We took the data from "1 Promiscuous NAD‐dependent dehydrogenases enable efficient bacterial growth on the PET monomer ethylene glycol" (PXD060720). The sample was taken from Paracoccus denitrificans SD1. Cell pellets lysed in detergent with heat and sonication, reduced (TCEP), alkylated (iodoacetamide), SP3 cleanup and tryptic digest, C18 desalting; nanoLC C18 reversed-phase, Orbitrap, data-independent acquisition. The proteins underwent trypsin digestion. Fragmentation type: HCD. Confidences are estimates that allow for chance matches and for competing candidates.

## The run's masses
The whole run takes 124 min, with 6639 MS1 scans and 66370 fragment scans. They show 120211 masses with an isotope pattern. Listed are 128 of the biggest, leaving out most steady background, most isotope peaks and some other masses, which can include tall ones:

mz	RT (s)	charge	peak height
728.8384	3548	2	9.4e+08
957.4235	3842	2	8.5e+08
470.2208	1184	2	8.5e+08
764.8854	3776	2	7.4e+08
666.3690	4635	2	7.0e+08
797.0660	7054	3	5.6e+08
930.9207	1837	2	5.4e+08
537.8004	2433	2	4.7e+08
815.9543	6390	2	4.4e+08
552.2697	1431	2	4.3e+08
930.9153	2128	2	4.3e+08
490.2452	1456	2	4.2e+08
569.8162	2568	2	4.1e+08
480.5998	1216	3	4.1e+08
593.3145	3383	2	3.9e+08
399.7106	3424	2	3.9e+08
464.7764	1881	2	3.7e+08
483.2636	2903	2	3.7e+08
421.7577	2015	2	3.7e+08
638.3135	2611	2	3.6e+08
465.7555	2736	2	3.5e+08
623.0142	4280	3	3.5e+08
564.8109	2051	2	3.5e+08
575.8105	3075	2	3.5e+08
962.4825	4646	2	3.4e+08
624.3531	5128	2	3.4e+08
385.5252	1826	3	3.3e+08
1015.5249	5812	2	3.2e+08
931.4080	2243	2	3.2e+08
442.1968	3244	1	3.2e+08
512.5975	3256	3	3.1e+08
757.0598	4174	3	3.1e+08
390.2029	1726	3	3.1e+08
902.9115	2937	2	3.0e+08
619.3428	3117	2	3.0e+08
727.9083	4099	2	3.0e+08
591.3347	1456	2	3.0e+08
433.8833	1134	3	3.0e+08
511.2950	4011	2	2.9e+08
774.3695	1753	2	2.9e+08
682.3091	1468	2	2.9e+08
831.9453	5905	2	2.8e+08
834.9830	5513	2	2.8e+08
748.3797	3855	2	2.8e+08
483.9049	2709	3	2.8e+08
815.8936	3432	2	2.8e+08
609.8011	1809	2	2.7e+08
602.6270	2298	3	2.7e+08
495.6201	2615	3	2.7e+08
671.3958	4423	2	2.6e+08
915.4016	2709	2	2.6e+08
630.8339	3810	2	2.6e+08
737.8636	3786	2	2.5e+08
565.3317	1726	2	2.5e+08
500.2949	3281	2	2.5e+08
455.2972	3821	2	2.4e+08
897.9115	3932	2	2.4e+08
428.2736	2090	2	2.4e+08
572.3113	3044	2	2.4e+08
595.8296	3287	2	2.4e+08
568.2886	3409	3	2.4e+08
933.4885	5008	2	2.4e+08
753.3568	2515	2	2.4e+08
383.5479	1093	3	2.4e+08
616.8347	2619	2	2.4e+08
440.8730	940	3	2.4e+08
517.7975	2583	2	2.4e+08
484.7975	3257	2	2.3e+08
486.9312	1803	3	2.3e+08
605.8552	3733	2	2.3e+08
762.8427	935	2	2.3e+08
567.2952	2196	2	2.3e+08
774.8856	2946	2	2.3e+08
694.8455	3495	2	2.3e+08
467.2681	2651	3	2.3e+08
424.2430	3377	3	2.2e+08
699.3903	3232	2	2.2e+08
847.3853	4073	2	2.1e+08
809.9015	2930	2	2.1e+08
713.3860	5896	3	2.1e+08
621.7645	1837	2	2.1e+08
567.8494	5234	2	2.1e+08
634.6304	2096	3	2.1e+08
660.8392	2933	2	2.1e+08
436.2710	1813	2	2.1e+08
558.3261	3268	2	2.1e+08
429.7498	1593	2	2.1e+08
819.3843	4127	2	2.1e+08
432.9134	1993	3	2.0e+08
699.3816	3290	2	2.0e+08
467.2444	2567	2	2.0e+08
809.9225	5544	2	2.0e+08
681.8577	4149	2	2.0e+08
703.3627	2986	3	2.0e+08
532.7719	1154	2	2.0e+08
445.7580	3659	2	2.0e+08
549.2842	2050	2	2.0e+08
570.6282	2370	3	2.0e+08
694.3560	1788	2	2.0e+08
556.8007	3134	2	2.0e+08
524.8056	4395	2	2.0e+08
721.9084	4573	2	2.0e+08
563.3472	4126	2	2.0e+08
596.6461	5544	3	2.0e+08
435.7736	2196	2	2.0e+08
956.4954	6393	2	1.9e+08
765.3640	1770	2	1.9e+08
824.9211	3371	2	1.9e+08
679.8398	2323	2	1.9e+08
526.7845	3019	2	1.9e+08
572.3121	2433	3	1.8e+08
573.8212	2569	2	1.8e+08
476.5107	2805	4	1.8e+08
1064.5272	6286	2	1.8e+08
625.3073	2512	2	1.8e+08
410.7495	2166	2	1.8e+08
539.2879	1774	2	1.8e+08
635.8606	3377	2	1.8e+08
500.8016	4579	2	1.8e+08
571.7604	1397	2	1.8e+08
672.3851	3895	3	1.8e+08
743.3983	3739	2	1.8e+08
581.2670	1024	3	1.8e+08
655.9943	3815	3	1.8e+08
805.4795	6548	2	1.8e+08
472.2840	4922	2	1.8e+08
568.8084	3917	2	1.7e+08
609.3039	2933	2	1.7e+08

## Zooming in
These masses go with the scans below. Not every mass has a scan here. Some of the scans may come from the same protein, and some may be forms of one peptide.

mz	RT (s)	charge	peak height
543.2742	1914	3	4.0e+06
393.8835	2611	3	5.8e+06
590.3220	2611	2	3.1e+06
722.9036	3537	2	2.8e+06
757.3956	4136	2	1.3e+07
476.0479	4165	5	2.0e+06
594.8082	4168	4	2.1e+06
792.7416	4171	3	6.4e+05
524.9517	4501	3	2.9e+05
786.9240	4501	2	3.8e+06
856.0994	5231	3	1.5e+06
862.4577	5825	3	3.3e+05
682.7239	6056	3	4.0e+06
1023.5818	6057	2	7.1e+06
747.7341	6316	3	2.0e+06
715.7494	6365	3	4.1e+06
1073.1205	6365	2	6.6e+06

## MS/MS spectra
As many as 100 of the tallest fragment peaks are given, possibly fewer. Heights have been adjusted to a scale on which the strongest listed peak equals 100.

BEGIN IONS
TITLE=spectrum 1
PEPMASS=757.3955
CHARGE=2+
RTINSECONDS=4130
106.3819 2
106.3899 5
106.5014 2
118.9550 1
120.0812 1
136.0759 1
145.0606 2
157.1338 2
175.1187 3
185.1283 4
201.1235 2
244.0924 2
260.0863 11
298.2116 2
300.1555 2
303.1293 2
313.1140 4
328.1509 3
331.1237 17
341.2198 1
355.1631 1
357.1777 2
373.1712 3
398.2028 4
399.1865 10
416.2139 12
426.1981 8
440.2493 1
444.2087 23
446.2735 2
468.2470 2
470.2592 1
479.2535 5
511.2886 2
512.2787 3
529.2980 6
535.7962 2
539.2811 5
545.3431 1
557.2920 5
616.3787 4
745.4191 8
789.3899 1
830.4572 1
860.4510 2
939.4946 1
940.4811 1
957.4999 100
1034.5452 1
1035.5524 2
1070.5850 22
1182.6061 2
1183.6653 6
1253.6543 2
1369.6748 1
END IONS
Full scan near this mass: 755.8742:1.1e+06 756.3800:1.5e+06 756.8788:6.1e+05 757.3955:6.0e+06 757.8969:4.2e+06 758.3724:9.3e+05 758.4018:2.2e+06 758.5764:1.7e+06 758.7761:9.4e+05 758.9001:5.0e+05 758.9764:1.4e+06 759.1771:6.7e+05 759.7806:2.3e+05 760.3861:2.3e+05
Matches:
#1 SGDALLPDEAVSALR: 99%
Fragment matches:
175.12,y1 +R
446.27,y4 +SAL
545.34,y5 +V
616.38,y6 +A
745.42,y7 +E
860.45,y8 +D
957.50,y9 +P
479.25,y9^2
1070.59,y10 +L
535.80,y10^2
1183.67,y11 +L
145.06,b2 +SG
260.09,b3 +D
331.12,b4 +A
444.21,b5 +L
557.29,b6 +L
939.49,y9-H2O
940.48,y9-NH3
313.11,b4-H2O
426.20,b5-H2O
539.28,b6-H2O
303.13,a4
416.21,a5
529.30,a6
157.13,int. AL-CO
185.13,int. AL
244.09,int. GDA
298.21,int. ALL
300.16,int. DAL
357.18,int. GDAL

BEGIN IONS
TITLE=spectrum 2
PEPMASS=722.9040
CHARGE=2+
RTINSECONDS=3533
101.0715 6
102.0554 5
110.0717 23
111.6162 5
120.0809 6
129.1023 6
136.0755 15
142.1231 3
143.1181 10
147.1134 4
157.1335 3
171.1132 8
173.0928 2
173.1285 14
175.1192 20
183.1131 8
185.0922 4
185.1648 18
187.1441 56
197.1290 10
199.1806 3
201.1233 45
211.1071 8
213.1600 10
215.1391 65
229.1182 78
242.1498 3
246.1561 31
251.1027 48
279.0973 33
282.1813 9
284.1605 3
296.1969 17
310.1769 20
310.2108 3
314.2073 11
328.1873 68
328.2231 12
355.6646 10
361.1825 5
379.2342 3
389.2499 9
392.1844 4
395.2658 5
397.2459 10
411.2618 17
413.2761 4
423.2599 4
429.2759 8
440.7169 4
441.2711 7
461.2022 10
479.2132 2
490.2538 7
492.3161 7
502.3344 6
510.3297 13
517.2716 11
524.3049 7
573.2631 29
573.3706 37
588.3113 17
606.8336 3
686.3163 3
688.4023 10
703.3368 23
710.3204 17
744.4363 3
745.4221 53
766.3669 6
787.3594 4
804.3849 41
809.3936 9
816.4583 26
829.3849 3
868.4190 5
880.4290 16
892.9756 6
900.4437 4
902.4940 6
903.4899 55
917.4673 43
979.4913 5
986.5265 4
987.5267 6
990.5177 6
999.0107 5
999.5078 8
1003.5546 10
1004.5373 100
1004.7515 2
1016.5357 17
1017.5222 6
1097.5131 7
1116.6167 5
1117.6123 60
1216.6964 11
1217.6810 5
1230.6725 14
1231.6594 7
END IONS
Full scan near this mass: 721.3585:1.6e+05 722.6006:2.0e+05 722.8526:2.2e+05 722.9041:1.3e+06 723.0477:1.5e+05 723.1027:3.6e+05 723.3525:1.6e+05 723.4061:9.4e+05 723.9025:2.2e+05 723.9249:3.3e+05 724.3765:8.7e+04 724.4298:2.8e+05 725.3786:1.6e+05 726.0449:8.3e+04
Matches: no confident match

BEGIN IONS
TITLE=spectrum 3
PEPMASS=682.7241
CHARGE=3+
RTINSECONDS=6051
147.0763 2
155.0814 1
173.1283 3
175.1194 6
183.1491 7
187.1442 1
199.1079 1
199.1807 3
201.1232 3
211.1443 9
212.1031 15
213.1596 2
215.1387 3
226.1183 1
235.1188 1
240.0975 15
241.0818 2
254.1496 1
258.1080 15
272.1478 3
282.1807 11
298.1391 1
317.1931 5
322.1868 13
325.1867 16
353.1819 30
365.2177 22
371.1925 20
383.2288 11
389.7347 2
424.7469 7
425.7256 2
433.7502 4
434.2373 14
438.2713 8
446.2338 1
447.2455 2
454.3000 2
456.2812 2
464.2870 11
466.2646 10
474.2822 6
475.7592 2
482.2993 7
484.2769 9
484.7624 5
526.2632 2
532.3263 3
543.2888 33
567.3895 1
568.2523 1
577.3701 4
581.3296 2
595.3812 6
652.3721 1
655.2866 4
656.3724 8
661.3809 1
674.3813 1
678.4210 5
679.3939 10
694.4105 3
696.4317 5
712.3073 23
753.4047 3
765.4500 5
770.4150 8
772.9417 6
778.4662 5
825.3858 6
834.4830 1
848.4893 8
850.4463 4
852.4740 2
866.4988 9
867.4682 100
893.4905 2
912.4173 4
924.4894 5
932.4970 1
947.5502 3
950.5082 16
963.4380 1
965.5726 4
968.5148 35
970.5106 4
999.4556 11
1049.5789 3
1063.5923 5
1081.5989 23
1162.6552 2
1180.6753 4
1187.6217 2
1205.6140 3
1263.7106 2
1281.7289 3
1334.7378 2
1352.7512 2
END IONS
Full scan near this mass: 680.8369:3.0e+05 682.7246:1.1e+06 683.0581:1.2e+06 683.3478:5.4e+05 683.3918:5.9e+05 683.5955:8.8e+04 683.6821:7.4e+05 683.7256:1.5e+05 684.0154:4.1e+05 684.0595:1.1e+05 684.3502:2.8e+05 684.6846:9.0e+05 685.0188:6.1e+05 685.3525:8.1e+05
Matches:
#1 EQLIPLATVLTPNLPEAAR: 99%
Fragment matches:
175.12,y1 +R
317.19,y3 +AA
446.23,y4 +E
543.29,y5 +P
272.15,y5^2
656.37,y6 +L
770.42,y7 +N
867.47,y8 +P
434.24,y8^2
968.51,y9 +T
484.76,y9^2
1081.60,y10 +L
1180.68,y11 +V
1352.75,y13 +AT
258.11,b2 +EQ
371.19,b3 +L
484.28,b4 +I
581.33,b5 +P
694.41,b6 +L
765.45,b7 +A
866.50,b8 +T
965.57,b9 +V
526.26,y5-NH3
850.45,y8-NH3
425.73,y8-NH3^2
950.51,y9-H2O
475.76,y9-H2O^2
1063.59,y10-H2O
1263.71,y12-H2O
1334.74,y13-H2O
772.94,y15-H2O^2
240.10,b2-H2O
241.08,b2-NH3
353.18,b3-H2O
466.26,b4-H2O
848.49,b8-H2O
947.55,b9-H2O
456.28,a4
173.13,int. TV-CO
183.15,int. IP-CO
187.14,int. LT-CO
199.11,int. TP
201.12,int. TV
211.14,int. IP
212.10,int. PN
213.16,int. VL
215.14,int. LT
282.18,int. PLA
298.14,int. PEA
325.19,int. PNL
383.23,int. PLAT
482.30,int. PLATV
595.38,int. PLATVL
Likely also present: HPALLFVDGVSSIGSMDFR/3 at m/z 683.34, with b2 235.12, y2 322.19, b5 532.33, y4 568.25, y5 655.29, b6 679.39, y6 712.31, b7 778.47, b8 893.49, y9 999.46, b10 1049.58

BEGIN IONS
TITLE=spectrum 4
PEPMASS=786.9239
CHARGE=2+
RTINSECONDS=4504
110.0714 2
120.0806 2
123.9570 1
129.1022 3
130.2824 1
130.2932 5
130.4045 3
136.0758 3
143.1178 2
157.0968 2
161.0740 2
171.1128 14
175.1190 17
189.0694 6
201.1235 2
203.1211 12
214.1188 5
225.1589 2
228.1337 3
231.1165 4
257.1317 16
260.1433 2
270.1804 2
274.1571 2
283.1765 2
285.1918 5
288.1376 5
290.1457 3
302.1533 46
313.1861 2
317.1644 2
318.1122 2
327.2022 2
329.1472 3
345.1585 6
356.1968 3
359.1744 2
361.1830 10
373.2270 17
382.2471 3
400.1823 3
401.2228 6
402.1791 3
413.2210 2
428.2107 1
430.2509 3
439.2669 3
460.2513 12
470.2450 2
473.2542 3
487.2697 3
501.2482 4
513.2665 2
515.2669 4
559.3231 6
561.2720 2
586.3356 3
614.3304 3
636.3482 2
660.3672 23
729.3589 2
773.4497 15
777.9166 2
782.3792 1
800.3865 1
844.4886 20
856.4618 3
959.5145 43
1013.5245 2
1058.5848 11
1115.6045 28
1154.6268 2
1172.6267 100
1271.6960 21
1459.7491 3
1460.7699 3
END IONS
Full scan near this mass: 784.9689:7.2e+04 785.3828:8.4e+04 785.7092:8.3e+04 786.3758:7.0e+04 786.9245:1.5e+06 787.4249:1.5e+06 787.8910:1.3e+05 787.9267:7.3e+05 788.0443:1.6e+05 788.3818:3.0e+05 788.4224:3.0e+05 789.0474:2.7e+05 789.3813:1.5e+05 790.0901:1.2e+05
Matches:
#1 IGMVGGVDAITVVADR: 99%
Fragment matches:
175.12,y1 +R
290.15,y2 +D
361.18,y3 +A
460.25,y4 +V
559.32,y5 +V
660.37,y6 +T
773.45,y7 +I
844.49,y8 +A
959.51,y9 +D
1058.58,y10 +V
1115.60,y11 +G
1172.63,y12 +G
1271.70,y13 +V
636.35,y13^2
1459.75,y15 +GM
171.11,b2 +IG
302.15,b3 +M
401.22,b4 +V
515.27,b6 +GG
614.33,b7 +V
729.36,b8 +D
782.38,b9-H2O
143.12,a2
274.16,a3
373.23,a4
487.27,a6
586.34,a7
777.92,p-H2O^2
129.10,int. VG-CO
157.10,int. VG
161.07,int. GM-CO
189.07,int. GM
201.12,int. TV
203.12,int. MV-CO
214.12,int. VGG
231.12,int. MV
270.18,int. VVA
288.14,int. GMV
313.19,int. VGGV
329.15,int. GGVD
345.16,int. GMVG

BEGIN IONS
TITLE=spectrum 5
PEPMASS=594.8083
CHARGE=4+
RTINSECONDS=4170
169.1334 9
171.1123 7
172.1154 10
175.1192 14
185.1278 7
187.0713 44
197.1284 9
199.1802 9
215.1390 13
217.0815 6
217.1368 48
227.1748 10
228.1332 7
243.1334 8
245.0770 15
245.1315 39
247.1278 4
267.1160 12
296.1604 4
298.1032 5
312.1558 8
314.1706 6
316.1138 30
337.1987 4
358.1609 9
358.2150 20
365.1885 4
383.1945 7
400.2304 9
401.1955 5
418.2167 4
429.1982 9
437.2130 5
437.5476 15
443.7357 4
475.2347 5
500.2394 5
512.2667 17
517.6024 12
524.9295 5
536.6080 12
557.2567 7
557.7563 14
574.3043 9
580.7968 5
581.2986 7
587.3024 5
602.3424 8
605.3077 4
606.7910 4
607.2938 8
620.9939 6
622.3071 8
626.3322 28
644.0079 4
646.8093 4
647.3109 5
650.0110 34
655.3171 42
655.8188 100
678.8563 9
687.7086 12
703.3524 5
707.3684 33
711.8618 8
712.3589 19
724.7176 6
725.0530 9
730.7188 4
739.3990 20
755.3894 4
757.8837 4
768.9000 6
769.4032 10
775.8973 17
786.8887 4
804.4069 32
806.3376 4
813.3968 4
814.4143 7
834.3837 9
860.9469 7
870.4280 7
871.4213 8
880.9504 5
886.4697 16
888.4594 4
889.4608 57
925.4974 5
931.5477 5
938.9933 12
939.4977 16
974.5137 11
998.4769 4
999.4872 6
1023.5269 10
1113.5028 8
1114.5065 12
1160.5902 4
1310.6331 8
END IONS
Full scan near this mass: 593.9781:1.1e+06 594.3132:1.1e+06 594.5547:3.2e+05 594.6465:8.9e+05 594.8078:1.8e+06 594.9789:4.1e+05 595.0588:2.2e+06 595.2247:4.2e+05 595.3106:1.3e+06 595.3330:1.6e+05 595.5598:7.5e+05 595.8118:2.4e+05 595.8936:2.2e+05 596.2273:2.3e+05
Matches:
#1 ADELAVGLGHGPVHHFHQLWR: 99%
Fragment matches:
175.12,y1 +R
602.34,y4 +QLW
739.40,y5 +H
886.47,y6 +F
443.74,y6^2
296.16,y6^3
1023.53,y7 +H
512.27,y7^2
1160.59,y8 +H
580.80,y8^2
678.86,y10^2 +PV
707.37,y11^2 +G
775.90,y12^2 +H
517.60,y12^3
804.41,y13^2 +G
536.61,y13^3
860.95,y14^2 +L
574.30,y14^3
889.46,y15^2 +G
938.99,y16^2 +V
626.33,y16^3
974.51,y17^2 +A
650.01,y17^3
687.71,y18^3 +L
730.72,y19^3 +E
187.07,b2 +AD
316.11,b3 +E
429.20,b4 +L
500.24,b5 +A
769.40,b8 +VGL
880.95,y15-NH3^2
298.10,b3-H2O
581.30,b6-H2O
169.13,int. PV-CO
171.11,int. AV
185.13,int. LA
197.13,int. PV
215.14,int. EL-CO
217.08,int. DE-CO
228.13,int. AVG
243.13,int. EL
245.08,int. DE
314.17,int. ELA
358.16,int. DEL
939.50,y16^2 iso1
Likely also present: MIILPVDQGFEHGPAR/3 at m/z 593.98, with b2 245.13, b3 358.22, y4 400.23, y7 813.40, y9 998.48, y10 1113.50

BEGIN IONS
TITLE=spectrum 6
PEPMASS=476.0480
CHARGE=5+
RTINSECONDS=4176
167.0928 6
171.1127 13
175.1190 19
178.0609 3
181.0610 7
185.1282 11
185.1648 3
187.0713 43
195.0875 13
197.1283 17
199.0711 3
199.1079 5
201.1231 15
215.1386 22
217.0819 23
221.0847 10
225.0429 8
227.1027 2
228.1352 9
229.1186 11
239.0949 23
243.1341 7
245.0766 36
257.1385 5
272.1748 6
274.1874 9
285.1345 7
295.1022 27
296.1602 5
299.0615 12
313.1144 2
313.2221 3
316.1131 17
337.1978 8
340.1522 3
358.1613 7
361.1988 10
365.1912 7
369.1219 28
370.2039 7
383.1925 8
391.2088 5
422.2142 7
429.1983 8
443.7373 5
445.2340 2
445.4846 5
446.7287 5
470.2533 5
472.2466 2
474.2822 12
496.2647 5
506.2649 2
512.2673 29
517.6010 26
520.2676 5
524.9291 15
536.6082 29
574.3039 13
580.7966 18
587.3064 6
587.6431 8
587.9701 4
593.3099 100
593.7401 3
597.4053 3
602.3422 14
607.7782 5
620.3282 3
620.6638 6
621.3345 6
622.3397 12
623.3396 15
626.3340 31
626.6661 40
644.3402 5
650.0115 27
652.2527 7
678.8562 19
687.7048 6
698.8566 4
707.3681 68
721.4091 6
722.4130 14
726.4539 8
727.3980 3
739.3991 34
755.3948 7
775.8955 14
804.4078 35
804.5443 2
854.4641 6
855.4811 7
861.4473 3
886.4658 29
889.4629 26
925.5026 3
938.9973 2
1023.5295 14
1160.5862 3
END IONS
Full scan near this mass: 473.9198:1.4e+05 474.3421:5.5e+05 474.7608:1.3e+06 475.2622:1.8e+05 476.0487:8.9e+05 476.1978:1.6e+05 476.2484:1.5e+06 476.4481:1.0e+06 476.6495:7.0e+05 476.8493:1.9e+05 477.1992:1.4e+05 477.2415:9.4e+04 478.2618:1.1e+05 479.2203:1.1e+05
The same neutral mass as scan 5, in a different charge state and at about the same time. Shared peaks include scan 5's y13^2, y13^3, y14^3, y15^2, y16^2, y16^3, y17^3 and y18^3.
Matches:
#1 ADELAVGLGHGPVHHFHQLWR: 99%
Fragment matches:
175.12,y1 +R
361.20,y2 +W
474.28,y3 +L
602.34,y4 +Q
739.40,y5 +H
370.20,y5^2
886.47,y6 +F
443.74,y6^2
296.16,y6^3
1023.53,y7 +H
512.27,y7^2
1160.59,y8 +H
580.80,y8^2
678.86,y10^2 +PV
707.37,y11^2 +G
775.90,y12^2 +H
517.60,y12^3
804.41,y13^2 +G
536.61,y13^3
574.30,y14^3 +L
889.46,y15^2 +G
593.31,y15^3
939.00,y16^2 +V
626.33,y16^3
650.01,y17^3 +A
687.70,y18^3 +L
187.07,b2 +AD
316.11,b3 +E
429.20,b4 +L
698.86,y11-NH3^2
167.09,int. GH-CO
171.11,int. AV
185.13,int. LA
195.09,int. GH
197.13,int. PV
215.14,int. EL-CO
217.08,int. DE-CO
228.14,int. AVG
243.13,int. EL
245.08,int. DE
257.14,int. HF-CO
285.13,int. HF
340.15,int. DEL-H2O
358.16,int. DEL
365.19,int. GLGH
391.21,int. HGPV
626.67,y16^3 iso1

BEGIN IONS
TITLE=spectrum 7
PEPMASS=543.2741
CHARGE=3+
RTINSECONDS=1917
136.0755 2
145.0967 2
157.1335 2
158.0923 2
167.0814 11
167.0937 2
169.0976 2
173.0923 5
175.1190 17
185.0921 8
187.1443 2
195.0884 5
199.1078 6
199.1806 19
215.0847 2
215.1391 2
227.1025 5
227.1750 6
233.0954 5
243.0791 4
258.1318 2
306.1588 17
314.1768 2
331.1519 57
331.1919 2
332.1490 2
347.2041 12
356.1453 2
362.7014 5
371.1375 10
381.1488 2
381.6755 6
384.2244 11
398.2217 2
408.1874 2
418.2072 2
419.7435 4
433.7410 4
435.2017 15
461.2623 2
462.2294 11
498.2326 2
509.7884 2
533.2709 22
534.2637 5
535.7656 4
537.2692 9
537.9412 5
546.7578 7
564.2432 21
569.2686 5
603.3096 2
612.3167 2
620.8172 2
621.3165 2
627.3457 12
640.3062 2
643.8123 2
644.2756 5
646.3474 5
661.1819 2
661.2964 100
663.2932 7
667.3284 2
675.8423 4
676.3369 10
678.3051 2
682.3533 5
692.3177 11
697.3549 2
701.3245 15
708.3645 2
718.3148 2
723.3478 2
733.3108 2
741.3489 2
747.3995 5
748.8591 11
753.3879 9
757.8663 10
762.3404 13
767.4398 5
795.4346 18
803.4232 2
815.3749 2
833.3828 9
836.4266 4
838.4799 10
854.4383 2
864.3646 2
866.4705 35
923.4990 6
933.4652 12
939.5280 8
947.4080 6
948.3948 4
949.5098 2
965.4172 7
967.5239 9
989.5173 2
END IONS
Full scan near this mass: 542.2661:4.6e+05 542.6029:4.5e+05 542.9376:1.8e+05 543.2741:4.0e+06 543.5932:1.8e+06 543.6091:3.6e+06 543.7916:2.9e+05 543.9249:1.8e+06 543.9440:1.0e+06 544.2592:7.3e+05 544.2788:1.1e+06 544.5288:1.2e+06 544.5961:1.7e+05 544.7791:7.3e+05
Matches:
#1 LLDREPAATPEEMR: 99%
Fragment matches:
175.12,y1 +R
306.16,y2 +M
435.20,y3 +E
564.24,y4 +E
661.30,y5 +P
331.15,y5^2
762.34,y6 +T
381.68,y6^2
833.38,y7 +A
643.81,y11^2
701.32,y12^2 +D
757.87,y13^2 +L
227.18,b2 +LL
627.35,b5 +DRE
314.18,b5^2
362.70,b6^2 +P
795.43,b7 +A
398.22,b7^2
866.47,b8 +A
433.74,b8^2
967.52,b9 +T
158.09,y1-NH3
644.28,y5-NH3
815.37,y7-H2O
408.19,y7-H2O^2
692.32,y12-H2O^2
748.86,y13-H2O^2
949.51,b9-H2O
199.18,a2
767.44,a7
838.48,a8
939.53,a9
537.27,p-H2O^3
145.10,int. AT-CO
169.10,int. PA
173.09,int. AT
199.11,int. TP
227.10,int. EP
356.15,int. PEE
498.23,int. DREP
Likely also present: EMQLGHGETIADTAR/3 at m/z 543.59, with y3 347.20, y4 462.23, y5 533.27, y6 646.35, y7 747.40, y9 933.47

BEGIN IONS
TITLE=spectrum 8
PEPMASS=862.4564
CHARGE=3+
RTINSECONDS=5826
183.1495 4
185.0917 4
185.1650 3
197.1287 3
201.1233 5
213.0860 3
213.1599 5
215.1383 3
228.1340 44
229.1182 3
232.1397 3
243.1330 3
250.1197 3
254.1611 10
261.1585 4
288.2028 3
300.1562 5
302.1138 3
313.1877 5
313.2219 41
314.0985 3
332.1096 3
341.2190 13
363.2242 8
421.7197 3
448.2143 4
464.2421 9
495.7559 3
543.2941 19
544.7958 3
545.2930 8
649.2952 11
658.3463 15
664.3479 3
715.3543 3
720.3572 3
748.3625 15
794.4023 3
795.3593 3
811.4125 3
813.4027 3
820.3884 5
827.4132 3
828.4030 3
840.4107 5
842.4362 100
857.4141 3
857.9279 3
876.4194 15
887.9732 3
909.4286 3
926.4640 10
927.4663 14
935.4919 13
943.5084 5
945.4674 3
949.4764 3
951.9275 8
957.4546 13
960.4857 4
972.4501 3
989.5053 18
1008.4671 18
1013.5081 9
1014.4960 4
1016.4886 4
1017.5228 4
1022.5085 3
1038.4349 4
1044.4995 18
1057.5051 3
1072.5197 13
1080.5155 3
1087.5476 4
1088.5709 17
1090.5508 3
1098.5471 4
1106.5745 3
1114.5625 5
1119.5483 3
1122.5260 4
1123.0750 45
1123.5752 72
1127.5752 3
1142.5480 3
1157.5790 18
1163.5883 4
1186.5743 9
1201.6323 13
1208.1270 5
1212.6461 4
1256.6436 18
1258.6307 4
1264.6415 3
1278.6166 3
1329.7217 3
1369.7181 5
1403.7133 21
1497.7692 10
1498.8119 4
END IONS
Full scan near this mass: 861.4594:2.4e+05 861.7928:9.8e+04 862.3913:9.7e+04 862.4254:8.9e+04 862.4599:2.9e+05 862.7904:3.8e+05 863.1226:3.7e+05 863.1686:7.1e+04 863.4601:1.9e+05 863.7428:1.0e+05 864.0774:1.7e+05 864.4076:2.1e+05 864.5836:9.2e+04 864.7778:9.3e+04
Matches:
#1 GIGIPDLADHVQIVLSDPSPLSEGR: 99%
Fragment matches:
232.14,y2 +GR
448.21,y4 +SE
658.35,y6 +PL
842.44,y8 +PS
421.72,y8^2
957.45,y9 +D
1044.50,y10 +S
1157.58,y11 +L
1256.64,y12 +V
1369.72,y13 +I
1497.77,y14 +Q
960.49,y18^2
1123.08,y21^2 +PDL
1208.13,y23^2 +GI
228.13,b3 +GIG
341.22,b4 +I
989.51,b10
1088.57,b11 +V
544.80,b11^2
1329.72,b13 +QI
543.29,y5-H2O
1114.56,y21-NH3^2
313.22,a4
185.09,int. PS
185.17,int. IV-CO
201.12,int. LS
213.09,int. PD
213.16,int. IV
229.12,int. DL
300.16,int. DLA
649.30,int. PDLADH
1123.58,y21^2 iso1

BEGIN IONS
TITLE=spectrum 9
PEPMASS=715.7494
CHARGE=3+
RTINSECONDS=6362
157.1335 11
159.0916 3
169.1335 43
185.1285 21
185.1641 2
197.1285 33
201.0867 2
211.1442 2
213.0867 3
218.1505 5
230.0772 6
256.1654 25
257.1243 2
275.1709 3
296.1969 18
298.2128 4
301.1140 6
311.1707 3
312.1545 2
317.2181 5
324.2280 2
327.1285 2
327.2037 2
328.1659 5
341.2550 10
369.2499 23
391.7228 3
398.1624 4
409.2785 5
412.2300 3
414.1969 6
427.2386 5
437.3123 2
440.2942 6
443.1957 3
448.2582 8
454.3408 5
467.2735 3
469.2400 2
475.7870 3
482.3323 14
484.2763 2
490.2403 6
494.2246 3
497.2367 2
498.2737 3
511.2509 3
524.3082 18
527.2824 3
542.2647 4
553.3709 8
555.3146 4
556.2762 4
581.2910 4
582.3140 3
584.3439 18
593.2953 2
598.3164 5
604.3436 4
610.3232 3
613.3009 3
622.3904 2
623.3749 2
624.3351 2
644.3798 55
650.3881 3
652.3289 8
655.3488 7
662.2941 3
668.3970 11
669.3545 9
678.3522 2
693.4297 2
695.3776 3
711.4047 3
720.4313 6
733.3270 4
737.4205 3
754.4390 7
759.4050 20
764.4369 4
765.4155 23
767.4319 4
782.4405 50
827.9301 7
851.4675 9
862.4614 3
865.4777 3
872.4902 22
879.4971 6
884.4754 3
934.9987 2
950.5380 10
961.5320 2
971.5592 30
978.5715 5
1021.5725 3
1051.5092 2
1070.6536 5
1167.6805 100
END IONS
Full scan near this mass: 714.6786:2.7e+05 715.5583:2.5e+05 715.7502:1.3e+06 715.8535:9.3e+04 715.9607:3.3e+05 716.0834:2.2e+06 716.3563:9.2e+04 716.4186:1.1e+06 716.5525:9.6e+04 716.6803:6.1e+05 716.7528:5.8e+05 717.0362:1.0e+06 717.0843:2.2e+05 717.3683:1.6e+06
Matches:
#1 LAALLADNPVPVVLDPVMVAK: 99%
Fragment matches:
218.15,y2 +AK
317.22,y3 +V
448.26,y4 +M
644.38,y6 +PV
759.41,y7 +D
872.49,y8 +L
971.56,y9 +V
1167.68,y11 +PV
584.34,y11^2
185.13,b2 +LA
256.17,b3 +A
369.25,b4 +L
482.33,b5 +L
553.37,b6 +A
668.40,b7 +D
782.44,b8 +N
879.50,b9 +P
650.39,b7-H2O
764.44,b8-H2O
765.42,b8-NH3
862.46,b9-NH3
961.53,b10-NH3
157.13,a2
341.26,a4
454.34,a5
169.13,int. PV-CO
197.13,int. PV
213.09,int. DP
230.08,int. DN
296.20,int. VPV
298.21,int. ALL
301.11,int. ADN
311.17,int. NPV
312.15,int. DPV
327.13,int. DNP
409.28,int. PVVL
414.20,int. LADN
427.24,int. PVMV
443.20,int. DPVM
498.27,int. PVMVA
524.31,int. PVVLD

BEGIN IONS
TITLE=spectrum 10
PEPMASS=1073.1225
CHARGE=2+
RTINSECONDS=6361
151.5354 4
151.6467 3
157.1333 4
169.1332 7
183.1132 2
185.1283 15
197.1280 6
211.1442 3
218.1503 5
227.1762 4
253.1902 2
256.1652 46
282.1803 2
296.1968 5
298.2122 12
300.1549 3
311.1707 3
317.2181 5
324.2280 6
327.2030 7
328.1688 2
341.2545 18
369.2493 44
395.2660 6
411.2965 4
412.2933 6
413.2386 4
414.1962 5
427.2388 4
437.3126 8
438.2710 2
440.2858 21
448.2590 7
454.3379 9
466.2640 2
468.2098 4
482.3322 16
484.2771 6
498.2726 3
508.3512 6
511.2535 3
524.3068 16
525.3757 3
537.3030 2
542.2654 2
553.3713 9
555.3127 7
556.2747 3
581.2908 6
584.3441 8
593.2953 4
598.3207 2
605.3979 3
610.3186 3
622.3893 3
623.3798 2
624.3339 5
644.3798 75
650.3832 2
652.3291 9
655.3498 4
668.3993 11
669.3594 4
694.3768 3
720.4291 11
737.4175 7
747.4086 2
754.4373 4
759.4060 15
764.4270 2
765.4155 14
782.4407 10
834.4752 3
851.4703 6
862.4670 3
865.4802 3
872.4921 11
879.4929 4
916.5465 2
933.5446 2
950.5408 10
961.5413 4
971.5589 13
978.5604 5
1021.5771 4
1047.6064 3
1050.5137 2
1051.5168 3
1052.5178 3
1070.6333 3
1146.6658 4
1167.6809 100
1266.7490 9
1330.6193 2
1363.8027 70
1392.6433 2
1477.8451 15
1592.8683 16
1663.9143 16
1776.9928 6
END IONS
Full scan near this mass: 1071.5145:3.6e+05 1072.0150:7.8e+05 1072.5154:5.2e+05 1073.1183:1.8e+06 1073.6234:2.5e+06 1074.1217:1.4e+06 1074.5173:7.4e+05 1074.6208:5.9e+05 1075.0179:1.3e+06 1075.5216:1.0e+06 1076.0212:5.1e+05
The same neutral mass as scan 9, in a different charge state and at about the same time. The peaks in common include scan 9's y3, y4, y6, y7, y8, y9, y11 and y11^2.
Matches:
#1 LAALLADNPVPVVLDPVMVAK: 99%
Fragment matches:
218.15,y2 +AK
317.22,y3 +V
448.26,y4 +M
644.38,y6 +PV
759.41,y7 +D
872.49,y8 +L
971.56,y9 +V
1070.63,y10 +V
1167.68,y11 +P
584.34,y11^2
1266.75,y12 +V
1363.80,y13 +P
1477.85,y14 +N
1592.87,y15 +D
1663.91,y16 +A
1776.99,y17 +L
185.13,b2 +LA
256.17,b3 +A
369.25,b4 +L
482.33,b5 +L
553.37,b6 +A
668.40,b7 +D
782.44,b8 +N
879.49,b9 +P
978.56,b10 +V
650.38,b7-H2O
764.43,b8-H2O
765.42,b8-NH3
862.47,b9-NH3
961.54,b10-NH3
157.13,a2
341.25,a4
454.34,a5
525.38,a6
169.13,int. PV-CO
197.13,int. PV
227.18,int. LL
296.20,int. VPV
298.21,int. ALL
300.15,int. LAD
311.17,int. NPV
328.17,int. PVM
395.27,int. VPVV
413.24,int. LLAD
414.20,int. LADN
427.24,int. PVMV
498.27,int. PVMVA
524.31,int. PVVLD
605.40,int. PVPVVL

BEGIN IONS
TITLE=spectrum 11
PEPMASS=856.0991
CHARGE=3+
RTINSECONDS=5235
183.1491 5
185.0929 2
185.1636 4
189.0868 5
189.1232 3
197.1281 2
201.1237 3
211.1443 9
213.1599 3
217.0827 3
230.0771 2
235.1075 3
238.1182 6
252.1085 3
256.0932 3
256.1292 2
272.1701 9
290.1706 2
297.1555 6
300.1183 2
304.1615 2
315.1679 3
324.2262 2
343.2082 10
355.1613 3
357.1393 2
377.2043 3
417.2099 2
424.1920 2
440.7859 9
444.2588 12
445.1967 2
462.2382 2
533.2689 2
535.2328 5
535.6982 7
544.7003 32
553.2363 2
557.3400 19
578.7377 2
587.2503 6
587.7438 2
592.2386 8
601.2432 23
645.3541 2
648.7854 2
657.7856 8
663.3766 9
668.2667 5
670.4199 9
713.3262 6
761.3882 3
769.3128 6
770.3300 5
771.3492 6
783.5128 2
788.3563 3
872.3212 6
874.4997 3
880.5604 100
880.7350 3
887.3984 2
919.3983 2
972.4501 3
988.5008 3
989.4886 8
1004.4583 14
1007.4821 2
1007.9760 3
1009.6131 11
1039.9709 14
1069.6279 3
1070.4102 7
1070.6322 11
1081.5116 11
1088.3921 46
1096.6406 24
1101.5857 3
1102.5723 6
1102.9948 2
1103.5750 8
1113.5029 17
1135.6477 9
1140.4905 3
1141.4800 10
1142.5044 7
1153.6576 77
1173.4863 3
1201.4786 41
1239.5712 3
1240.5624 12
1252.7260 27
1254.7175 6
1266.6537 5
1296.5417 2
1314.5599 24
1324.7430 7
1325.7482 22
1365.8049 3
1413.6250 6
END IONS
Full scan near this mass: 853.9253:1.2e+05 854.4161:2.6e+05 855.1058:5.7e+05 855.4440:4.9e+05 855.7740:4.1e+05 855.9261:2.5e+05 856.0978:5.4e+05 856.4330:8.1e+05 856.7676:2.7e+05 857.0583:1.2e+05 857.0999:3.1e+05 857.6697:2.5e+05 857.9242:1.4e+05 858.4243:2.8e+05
Matches:
#1 GGHATEDTCTDLLVGSEPLILTAPR: 90%
Fragment matches:
272.17,y2 +PR
343.21,y3 +A
444.26,y4 +T
557.34,y5 +L
670.42,y6 +I
783.51,y7 +L
880.56,y8 +P
440.79,y8^2
1009.61,y9 +E
1096.64,y10 +S
1153.66,y11 +G
1252.73,y12 +V
1365.80,y13 +L
252.11,b3 +GGH
424.19,b5 +AT
553.24,b6 +E
668.27,b7 +D
769.31,b8 +T
872.32,b9 +C
1088.39,b11 +TD
544.70,b11^2
1201.48,b12 +L
601.24,b12^2
1314.56,b13 +L
657.79,b13^2
1413.63,b14 +V
1135.65,y11-H2O
535.23,b6-H2O
535.70,b11-H2O^2
592.24,b12-H2O^2
1296.54,b13-H2O
648.79,b13-H2O^2
770.33,b16-H2O^2
1173.49,a12
183.15,int. PL-CO
185.16,int. LV-CO
189.09,int. DT-CO
211.14,int. PL
213.16,int. LV
217.08,int. DT
324.23,int. PLI

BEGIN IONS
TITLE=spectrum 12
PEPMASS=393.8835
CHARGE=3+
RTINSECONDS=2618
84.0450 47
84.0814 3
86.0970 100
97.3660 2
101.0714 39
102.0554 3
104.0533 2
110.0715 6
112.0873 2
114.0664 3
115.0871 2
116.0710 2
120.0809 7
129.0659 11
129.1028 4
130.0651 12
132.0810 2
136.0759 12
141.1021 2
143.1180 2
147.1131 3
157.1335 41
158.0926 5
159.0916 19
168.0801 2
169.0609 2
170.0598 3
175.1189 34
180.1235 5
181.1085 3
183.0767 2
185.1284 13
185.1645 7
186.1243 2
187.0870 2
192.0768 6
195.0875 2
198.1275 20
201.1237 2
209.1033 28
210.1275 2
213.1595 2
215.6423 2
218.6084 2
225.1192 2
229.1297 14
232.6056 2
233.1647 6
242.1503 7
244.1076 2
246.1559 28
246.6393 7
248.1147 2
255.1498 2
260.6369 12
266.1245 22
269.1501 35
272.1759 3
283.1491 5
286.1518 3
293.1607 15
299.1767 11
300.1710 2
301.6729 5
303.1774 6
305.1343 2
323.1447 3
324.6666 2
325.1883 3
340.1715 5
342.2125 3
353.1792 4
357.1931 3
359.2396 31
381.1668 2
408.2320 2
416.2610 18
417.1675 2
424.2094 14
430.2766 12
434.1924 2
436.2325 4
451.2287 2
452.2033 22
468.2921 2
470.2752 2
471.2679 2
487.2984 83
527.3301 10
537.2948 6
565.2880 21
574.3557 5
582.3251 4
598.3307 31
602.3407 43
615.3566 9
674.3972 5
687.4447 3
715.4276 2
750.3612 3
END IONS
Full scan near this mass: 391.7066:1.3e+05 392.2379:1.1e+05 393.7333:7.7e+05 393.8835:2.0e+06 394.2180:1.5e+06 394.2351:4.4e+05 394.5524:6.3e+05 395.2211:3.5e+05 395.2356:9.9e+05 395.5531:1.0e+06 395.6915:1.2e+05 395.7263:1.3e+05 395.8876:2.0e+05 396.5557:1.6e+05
Matches:
#1 AHGWLQGAIAR: 99%
Fragment matches:
175.12,y1 +R
246.16,y2 +A
359.24,y3 +I
180.12,y3^2
430.28,y4 +A
215.64,y4^2
487.30,y5 +G
615.36,y6 +Q
209.10,b2 +AH
266.12,b3 +G
452.20,b4 +W
565.29,b5 +L
283.15,b5^2
750.36,b7 +QG
158.09,y1-NH3
229.13,y2-NH3
342.21,y3-NH3
470.28,y5-NH3
598.33,y6-NH3
248.11,b3-H2O
434.19,b4-H2O
181.11,a2
424.21,a4
537.29,a5
129.07,int. GA
157.13,int. AI-CO
185.13,int. AI
195.09,int. HG
242.15,int. LQ
244.11,int. GW
272.18,int. WL-CO
300.17,int. WL
357.19,int. GWL
381.17,int. HGW
84.05,imm Q-NH3
86.10,imm L/I
101.07,imm Q
110.07,imm H
112.09,imm R-NH3
159.09,imm W

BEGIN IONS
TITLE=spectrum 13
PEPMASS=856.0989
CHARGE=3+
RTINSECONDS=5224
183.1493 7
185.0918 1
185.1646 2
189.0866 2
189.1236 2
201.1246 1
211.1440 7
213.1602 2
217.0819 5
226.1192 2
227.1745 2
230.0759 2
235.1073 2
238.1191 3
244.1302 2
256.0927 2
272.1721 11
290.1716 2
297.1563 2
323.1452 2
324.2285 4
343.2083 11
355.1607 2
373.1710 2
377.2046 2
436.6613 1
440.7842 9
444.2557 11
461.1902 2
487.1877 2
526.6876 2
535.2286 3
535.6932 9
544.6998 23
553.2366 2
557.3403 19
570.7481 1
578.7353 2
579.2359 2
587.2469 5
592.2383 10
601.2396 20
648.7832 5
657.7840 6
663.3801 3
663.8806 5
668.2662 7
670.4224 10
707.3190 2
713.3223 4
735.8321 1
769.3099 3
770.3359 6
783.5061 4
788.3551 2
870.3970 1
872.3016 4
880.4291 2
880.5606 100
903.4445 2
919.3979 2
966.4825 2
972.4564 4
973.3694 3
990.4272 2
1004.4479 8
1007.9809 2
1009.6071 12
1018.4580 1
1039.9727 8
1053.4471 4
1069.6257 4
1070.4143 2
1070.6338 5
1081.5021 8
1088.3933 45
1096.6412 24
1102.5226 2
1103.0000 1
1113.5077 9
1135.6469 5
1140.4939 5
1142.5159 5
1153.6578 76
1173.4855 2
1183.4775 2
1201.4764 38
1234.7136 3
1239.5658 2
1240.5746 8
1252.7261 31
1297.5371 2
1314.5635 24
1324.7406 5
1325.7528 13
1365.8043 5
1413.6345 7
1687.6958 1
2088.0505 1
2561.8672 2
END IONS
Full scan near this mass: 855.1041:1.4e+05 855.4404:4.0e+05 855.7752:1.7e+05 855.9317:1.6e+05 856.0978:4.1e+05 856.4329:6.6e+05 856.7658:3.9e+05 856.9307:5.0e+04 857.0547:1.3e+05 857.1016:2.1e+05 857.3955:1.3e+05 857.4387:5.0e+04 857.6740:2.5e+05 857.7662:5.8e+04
Same precursor as scan 11 and at about the same time. The peaks in common include scan 11's y7, y8, y8^2, y9, y10, y11, y12 and y13.
Matches:
#1 GGHATEDTCTDLLVGSEPLILTAPR: 90%
Fragment matches:
272.17,y2 +PR
343.21,y3 +A
444.26,y4 +T
557.34,y5 +L
670.42,y6 +I
783.51,y7 +L
880.56,y8 +P
440.78,y8^2
1009.61,y9 +E
1096.64,y10 +S
1153.66,y11 +G
1252.73,y12 +V
1365.80,y13 +L
323.15,b4
553.24,b6 +TE
668.27,b7 +D
769.31,b8 +T
436.66,b9^2 +C
973.37,b10 +T
487.19,b10^2
1088.39,b11 +D
544.70,b11^2
1201.48,b12 +L
601.24,b12^2
1314.56,b13 +L
657.78,b13^2
1413.63,b14 +V
707.32,b14^2
735.83,b15^2 +G
1135.65,y11-H2O
1234.71,y12-H2O
535.23,b6-H2O
535.69,b11-H2O^2
1183.48,b12-H2O
592.24,b12-H2O^2
648.78,b13-H2O^2
770.34,b16-H2O^2
1173.49,a12
183.15,int. PL-CO
185.16,int. LV-CO
189.09,int. DT-CO
211.14,int. PL
213.16,int. LV
217.08,int. DT
226.12,int. VGS-H2O
227.17,int. LL
244.13,int. VGS
324.23,int. PLI
373.17,int. VGSE

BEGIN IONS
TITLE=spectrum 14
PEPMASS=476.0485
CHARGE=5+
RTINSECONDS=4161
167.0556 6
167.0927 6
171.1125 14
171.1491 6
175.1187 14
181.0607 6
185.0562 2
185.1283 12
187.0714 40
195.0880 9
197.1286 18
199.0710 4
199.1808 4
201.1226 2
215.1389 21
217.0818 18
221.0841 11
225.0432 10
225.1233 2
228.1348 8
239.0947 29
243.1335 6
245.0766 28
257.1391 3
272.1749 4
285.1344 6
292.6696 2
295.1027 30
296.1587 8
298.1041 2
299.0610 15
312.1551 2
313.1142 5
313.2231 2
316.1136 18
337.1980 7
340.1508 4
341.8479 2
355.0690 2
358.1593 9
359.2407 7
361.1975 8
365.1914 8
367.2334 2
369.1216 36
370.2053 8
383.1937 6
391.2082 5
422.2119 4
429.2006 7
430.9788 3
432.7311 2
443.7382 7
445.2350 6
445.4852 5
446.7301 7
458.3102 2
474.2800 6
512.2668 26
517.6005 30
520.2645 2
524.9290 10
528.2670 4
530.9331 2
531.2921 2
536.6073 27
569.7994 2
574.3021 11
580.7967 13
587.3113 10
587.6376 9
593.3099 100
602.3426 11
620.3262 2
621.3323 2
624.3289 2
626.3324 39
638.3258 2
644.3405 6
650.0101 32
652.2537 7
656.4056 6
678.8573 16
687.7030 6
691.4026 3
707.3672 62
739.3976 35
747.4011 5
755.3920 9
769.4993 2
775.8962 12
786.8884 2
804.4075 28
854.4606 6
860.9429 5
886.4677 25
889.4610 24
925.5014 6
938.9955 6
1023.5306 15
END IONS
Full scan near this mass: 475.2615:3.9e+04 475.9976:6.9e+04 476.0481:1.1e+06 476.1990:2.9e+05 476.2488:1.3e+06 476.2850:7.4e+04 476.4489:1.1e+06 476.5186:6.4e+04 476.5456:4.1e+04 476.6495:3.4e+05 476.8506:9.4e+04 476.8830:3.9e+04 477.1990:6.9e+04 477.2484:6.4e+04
Same neutral mass as scan 5, at another charge and at about the same time. Recurring here: scan 5's y13^3, y14^2, y14^3, y15^2, y16^2, y16^3, y17^3 and y18^3.
Matches:
#1 ADELAVGLGHGPVHHFHQLWR: 99%
Fragment matches:
175.12,y1 +R
361.20,y2 +W
474.28,y3 +L
602.34,y4 +Q
739.40,y5 +H
370.21,y5^2
886.47,y6 +F
443.74,y6^2
296.16,y6^3
1023.53,y7 +H
512.27,y7^2
341.85,y7^3
580.80,y8^2 +H
678.86,y10^2 +PV
707.37,y11^2 +G
775.90,y12^2 +H
517.60,y12^3
804.41,y13^2 +G
536.61,y13^3
860.94,y14^2 +L
574.30,y14^3
889.46,y15^2 +G
593.31,y15^3
939.00,y16^2 +V
626.33,y16^3
650.01,y17^3 +A
687.70,y18^3 +L
187.07,b2 +AD
316.11,b3 +E
429.20,b4 +L
298.10,b3-H2O
167.09,int. GH-CO
171.11,int. AV
185.13,int. LA
195.09,int. GH
197.13,int. PV
215.14,int. EL-CO
217.08,int. DE-CO
225.12,int. EL-H2O
228.13,int. AVG
243.13,int. EL
245.08,int. DE
257.14,int. HF-CO
285.13,int. HF
340.15,int. DEL-H2O
358.16,int. DEL
365.19,int. GLGH
391.21,int. HGPV

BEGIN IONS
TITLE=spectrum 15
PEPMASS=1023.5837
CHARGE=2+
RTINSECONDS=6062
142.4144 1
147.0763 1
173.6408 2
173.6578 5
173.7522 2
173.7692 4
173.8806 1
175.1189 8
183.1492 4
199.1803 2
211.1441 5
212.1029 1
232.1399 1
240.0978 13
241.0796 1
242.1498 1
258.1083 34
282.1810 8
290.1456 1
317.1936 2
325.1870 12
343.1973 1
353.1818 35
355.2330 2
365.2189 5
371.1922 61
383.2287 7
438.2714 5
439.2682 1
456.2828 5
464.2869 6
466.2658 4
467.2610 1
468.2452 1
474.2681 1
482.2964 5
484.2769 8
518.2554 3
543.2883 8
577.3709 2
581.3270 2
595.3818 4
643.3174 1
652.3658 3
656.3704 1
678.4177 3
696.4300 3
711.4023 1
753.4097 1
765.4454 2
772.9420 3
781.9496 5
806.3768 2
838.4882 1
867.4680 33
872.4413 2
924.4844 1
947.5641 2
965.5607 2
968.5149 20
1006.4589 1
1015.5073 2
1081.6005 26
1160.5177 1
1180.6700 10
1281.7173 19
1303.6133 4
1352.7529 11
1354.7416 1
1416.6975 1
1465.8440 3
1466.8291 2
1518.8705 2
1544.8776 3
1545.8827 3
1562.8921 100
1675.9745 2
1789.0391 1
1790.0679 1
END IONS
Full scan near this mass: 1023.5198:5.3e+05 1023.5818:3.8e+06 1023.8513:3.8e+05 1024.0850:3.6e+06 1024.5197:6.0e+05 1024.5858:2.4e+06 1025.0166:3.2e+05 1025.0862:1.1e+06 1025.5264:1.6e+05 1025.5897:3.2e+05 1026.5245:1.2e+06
Same neutral mass as scan 3, in a different charge state and at about the same time. Recurring here: scan 3's y3, y5, y6, y8, y9, y10, y11 and y13.
Matches:
#1 EQLIPLATVLTPNLPEAAR: 99%
Fragment matches:
175.12,y1 +R
317.19,y3 +AA
543.29,y5 +PE
656.37,y6 +L
867.47,y8 +PN
968.51,y9 +T
1081.60,y10 +L
1180.67,y11 +V
1281.72,y12 +T
1352.75,y13 +A
1465.84,y14 +L
1562.89,y15 +P
781.95,y15^2
1675.97,y16 +I
838.49,y16^2
258.11,b2 +EQ
371.19,b3 +L
484.28,b4 +I
581.33,b5 +P
765.45,b7 +LA
965.56,b9 +TV
1544.88,y15-H2O
772.94,y15-H2O^2
240.10,b2-H2O
241.08,b2-NH3
353.18,b3-H2O
466.27,b4-H2O
947.56,b9-H2O
343.20,a3
456.28,a4
183.15,int. IP-CO
211.14,int. IP
212.10,int. PN
242.15,int. QL
282.18,int. PLA
325.19,int. PNL
355.23,int. QLI
383.23,int. PLAT
482.30,int. PLATV
595.38,int. PLATVL
1545.88,y15-H2O iso1

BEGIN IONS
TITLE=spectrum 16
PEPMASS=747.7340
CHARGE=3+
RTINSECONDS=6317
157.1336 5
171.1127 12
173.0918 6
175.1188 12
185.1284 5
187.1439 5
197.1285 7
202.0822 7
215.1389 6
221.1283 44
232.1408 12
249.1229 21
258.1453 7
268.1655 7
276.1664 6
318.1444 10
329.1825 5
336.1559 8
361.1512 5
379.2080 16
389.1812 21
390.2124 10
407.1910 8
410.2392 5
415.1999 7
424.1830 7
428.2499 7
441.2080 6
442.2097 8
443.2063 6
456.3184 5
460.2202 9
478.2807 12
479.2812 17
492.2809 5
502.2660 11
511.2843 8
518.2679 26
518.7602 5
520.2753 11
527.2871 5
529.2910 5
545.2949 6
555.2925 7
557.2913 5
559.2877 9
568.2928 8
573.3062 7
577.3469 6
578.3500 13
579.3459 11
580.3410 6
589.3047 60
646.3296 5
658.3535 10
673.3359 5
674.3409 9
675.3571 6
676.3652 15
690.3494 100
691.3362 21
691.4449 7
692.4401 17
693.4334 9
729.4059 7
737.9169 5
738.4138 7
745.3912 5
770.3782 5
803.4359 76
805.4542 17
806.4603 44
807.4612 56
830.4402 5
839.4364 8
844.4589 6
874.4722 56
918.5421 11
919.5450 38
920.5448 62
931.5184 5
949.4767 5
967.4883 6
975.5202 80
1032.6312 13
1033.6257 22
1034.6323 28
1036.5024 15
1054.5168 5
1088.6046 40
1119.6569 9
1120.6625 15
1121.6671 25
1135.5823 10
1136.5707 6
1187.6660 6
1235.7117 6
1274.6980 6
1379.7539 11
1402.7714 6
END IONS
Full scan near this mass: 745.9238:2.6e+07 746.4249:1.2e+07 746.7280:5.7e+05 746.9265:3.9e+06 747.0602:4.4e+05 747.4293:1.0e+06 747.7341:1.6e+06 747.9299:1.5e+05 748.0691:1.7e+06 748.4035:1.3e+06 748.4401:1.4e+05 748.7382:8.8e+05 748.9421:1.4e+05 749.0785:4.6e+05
Matches:
#1 TFSALGVYGASVITAITAQNTR: 99%
Fragment matches:
175.12,y1 +R
276.17,y2 +T
390.21,y3 +N
518.27,y4 +Q
589.30,y5 +A
690.35,y6 +T
803.44,y7 +I
874.47,y8 +A
975.52,y9 +T
1088.60,y10 +I
1187.67,y11 +V
1274.70,y12 +S
1402.77,y14 +GA
249.12,b2 +TF
336.16,b3 +S
407.19,b4 +A
520.28,b5 +L
676.37,b7 +GV
839.44,b8 +Y
967.49,b10 +GA
1054.52,b11 +S
318.14,b3-H2O
389.18,b4-H2O
502.27,b5-H2O
559.29,b6-H2O
658.35,b7-H2O
949.48,b10-H2O
1036.50,b11-H2O
1135.58,b12-H2O
221.13,a2
492.28,a5
157.13,int. AL-CO
171.11,int. LG
173.09,int. TA
185.13,int. AL
187.14,int. IT-CO
197.13,int. IT-H2O
215.14,int. IT
258.15,int. ASV
329.18,int. SALG

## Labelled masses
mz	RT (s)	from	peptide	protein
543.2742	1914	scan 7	LLDREPAATPEEMR	hydroxymethylpyrimidine kinase (A1AY15)
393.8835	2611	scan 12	AHGWLQGAIAR	hydroxymethylpyrimidine kinase (A1AY15)
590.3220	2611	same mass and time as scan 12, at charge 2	AHGWLQGAIAR	hydroxymethylpyrimidine kinase (A1AY15)
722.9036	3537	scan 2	unassigned	-
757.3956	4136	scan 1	SGDALLPDEAVSALR	hydroxymethylpyrimidine kinase (A1AY15)
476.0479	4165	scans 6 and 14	ADELAVGLGHGPVHHFHQLWR	hydroxymethylpyrimidine kinase (A1AY15)
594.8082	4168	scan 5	ADELAVGLGHGPVHHFHQLWR	hydroxymethylpyrimidine kinase (A1AY15)
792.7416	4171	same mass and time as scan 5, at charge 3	ADELAVGLGHGPVHHFHQLWR	hydroxymethylpyrimidine kinase (A1AY15)
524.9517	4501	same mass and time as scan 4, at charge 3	IGMVGGVDAITVVADR	hydroxymethylpyrimidine kinase (A1AY15)
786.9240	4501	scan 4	IGMVGGVDAITVVADR	hydroxymethylpyrimidine kinase (A1AY15)
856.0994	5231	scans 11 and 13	GGHATEDTCTDLLVGSEPLILTAPR	hydroxymethylpyrimidine kinase (A1AY15)
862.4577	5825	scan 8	GIGIPDLADHVQIVLSDPSPLSEGR	Transcriptional regulator, LysR family (A1BAT2)
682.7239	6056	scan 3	EQLIPLATVLTPNLPEAAR	hydroxymethylpyrimidine kinase (A1AY15)
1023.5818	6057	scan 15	EQLIPLATVLTPNLPEAAR	hydroxymethylpyrimidine kinase (A1AY15)
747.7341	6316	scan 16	TFSALGVYGASVITAITAQNTR	hydroxymethylpyrimidine kinase (A1AY15)
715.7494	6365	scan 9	LAALLADNPVPVVLDPVMVAK	hydroxymethylpyrimidine kinase (A1AY15)
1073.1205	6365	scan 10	LAALLADNPVPVVLDPVMVAK	hydroxymethylpyrimidine kinase (A1AY15)

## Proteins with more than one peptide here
- Scans 1, 3, 4, 5, 6, 7, 9, 10, 11, 12, 13, 14, 15 and 16: 9 peptides of hydroxymethylpyrimidine kinase (Pden_0042, A1AY15). These scans cover residues 39-60, 91-175, 193-217 and 251-282 of its 284 residues.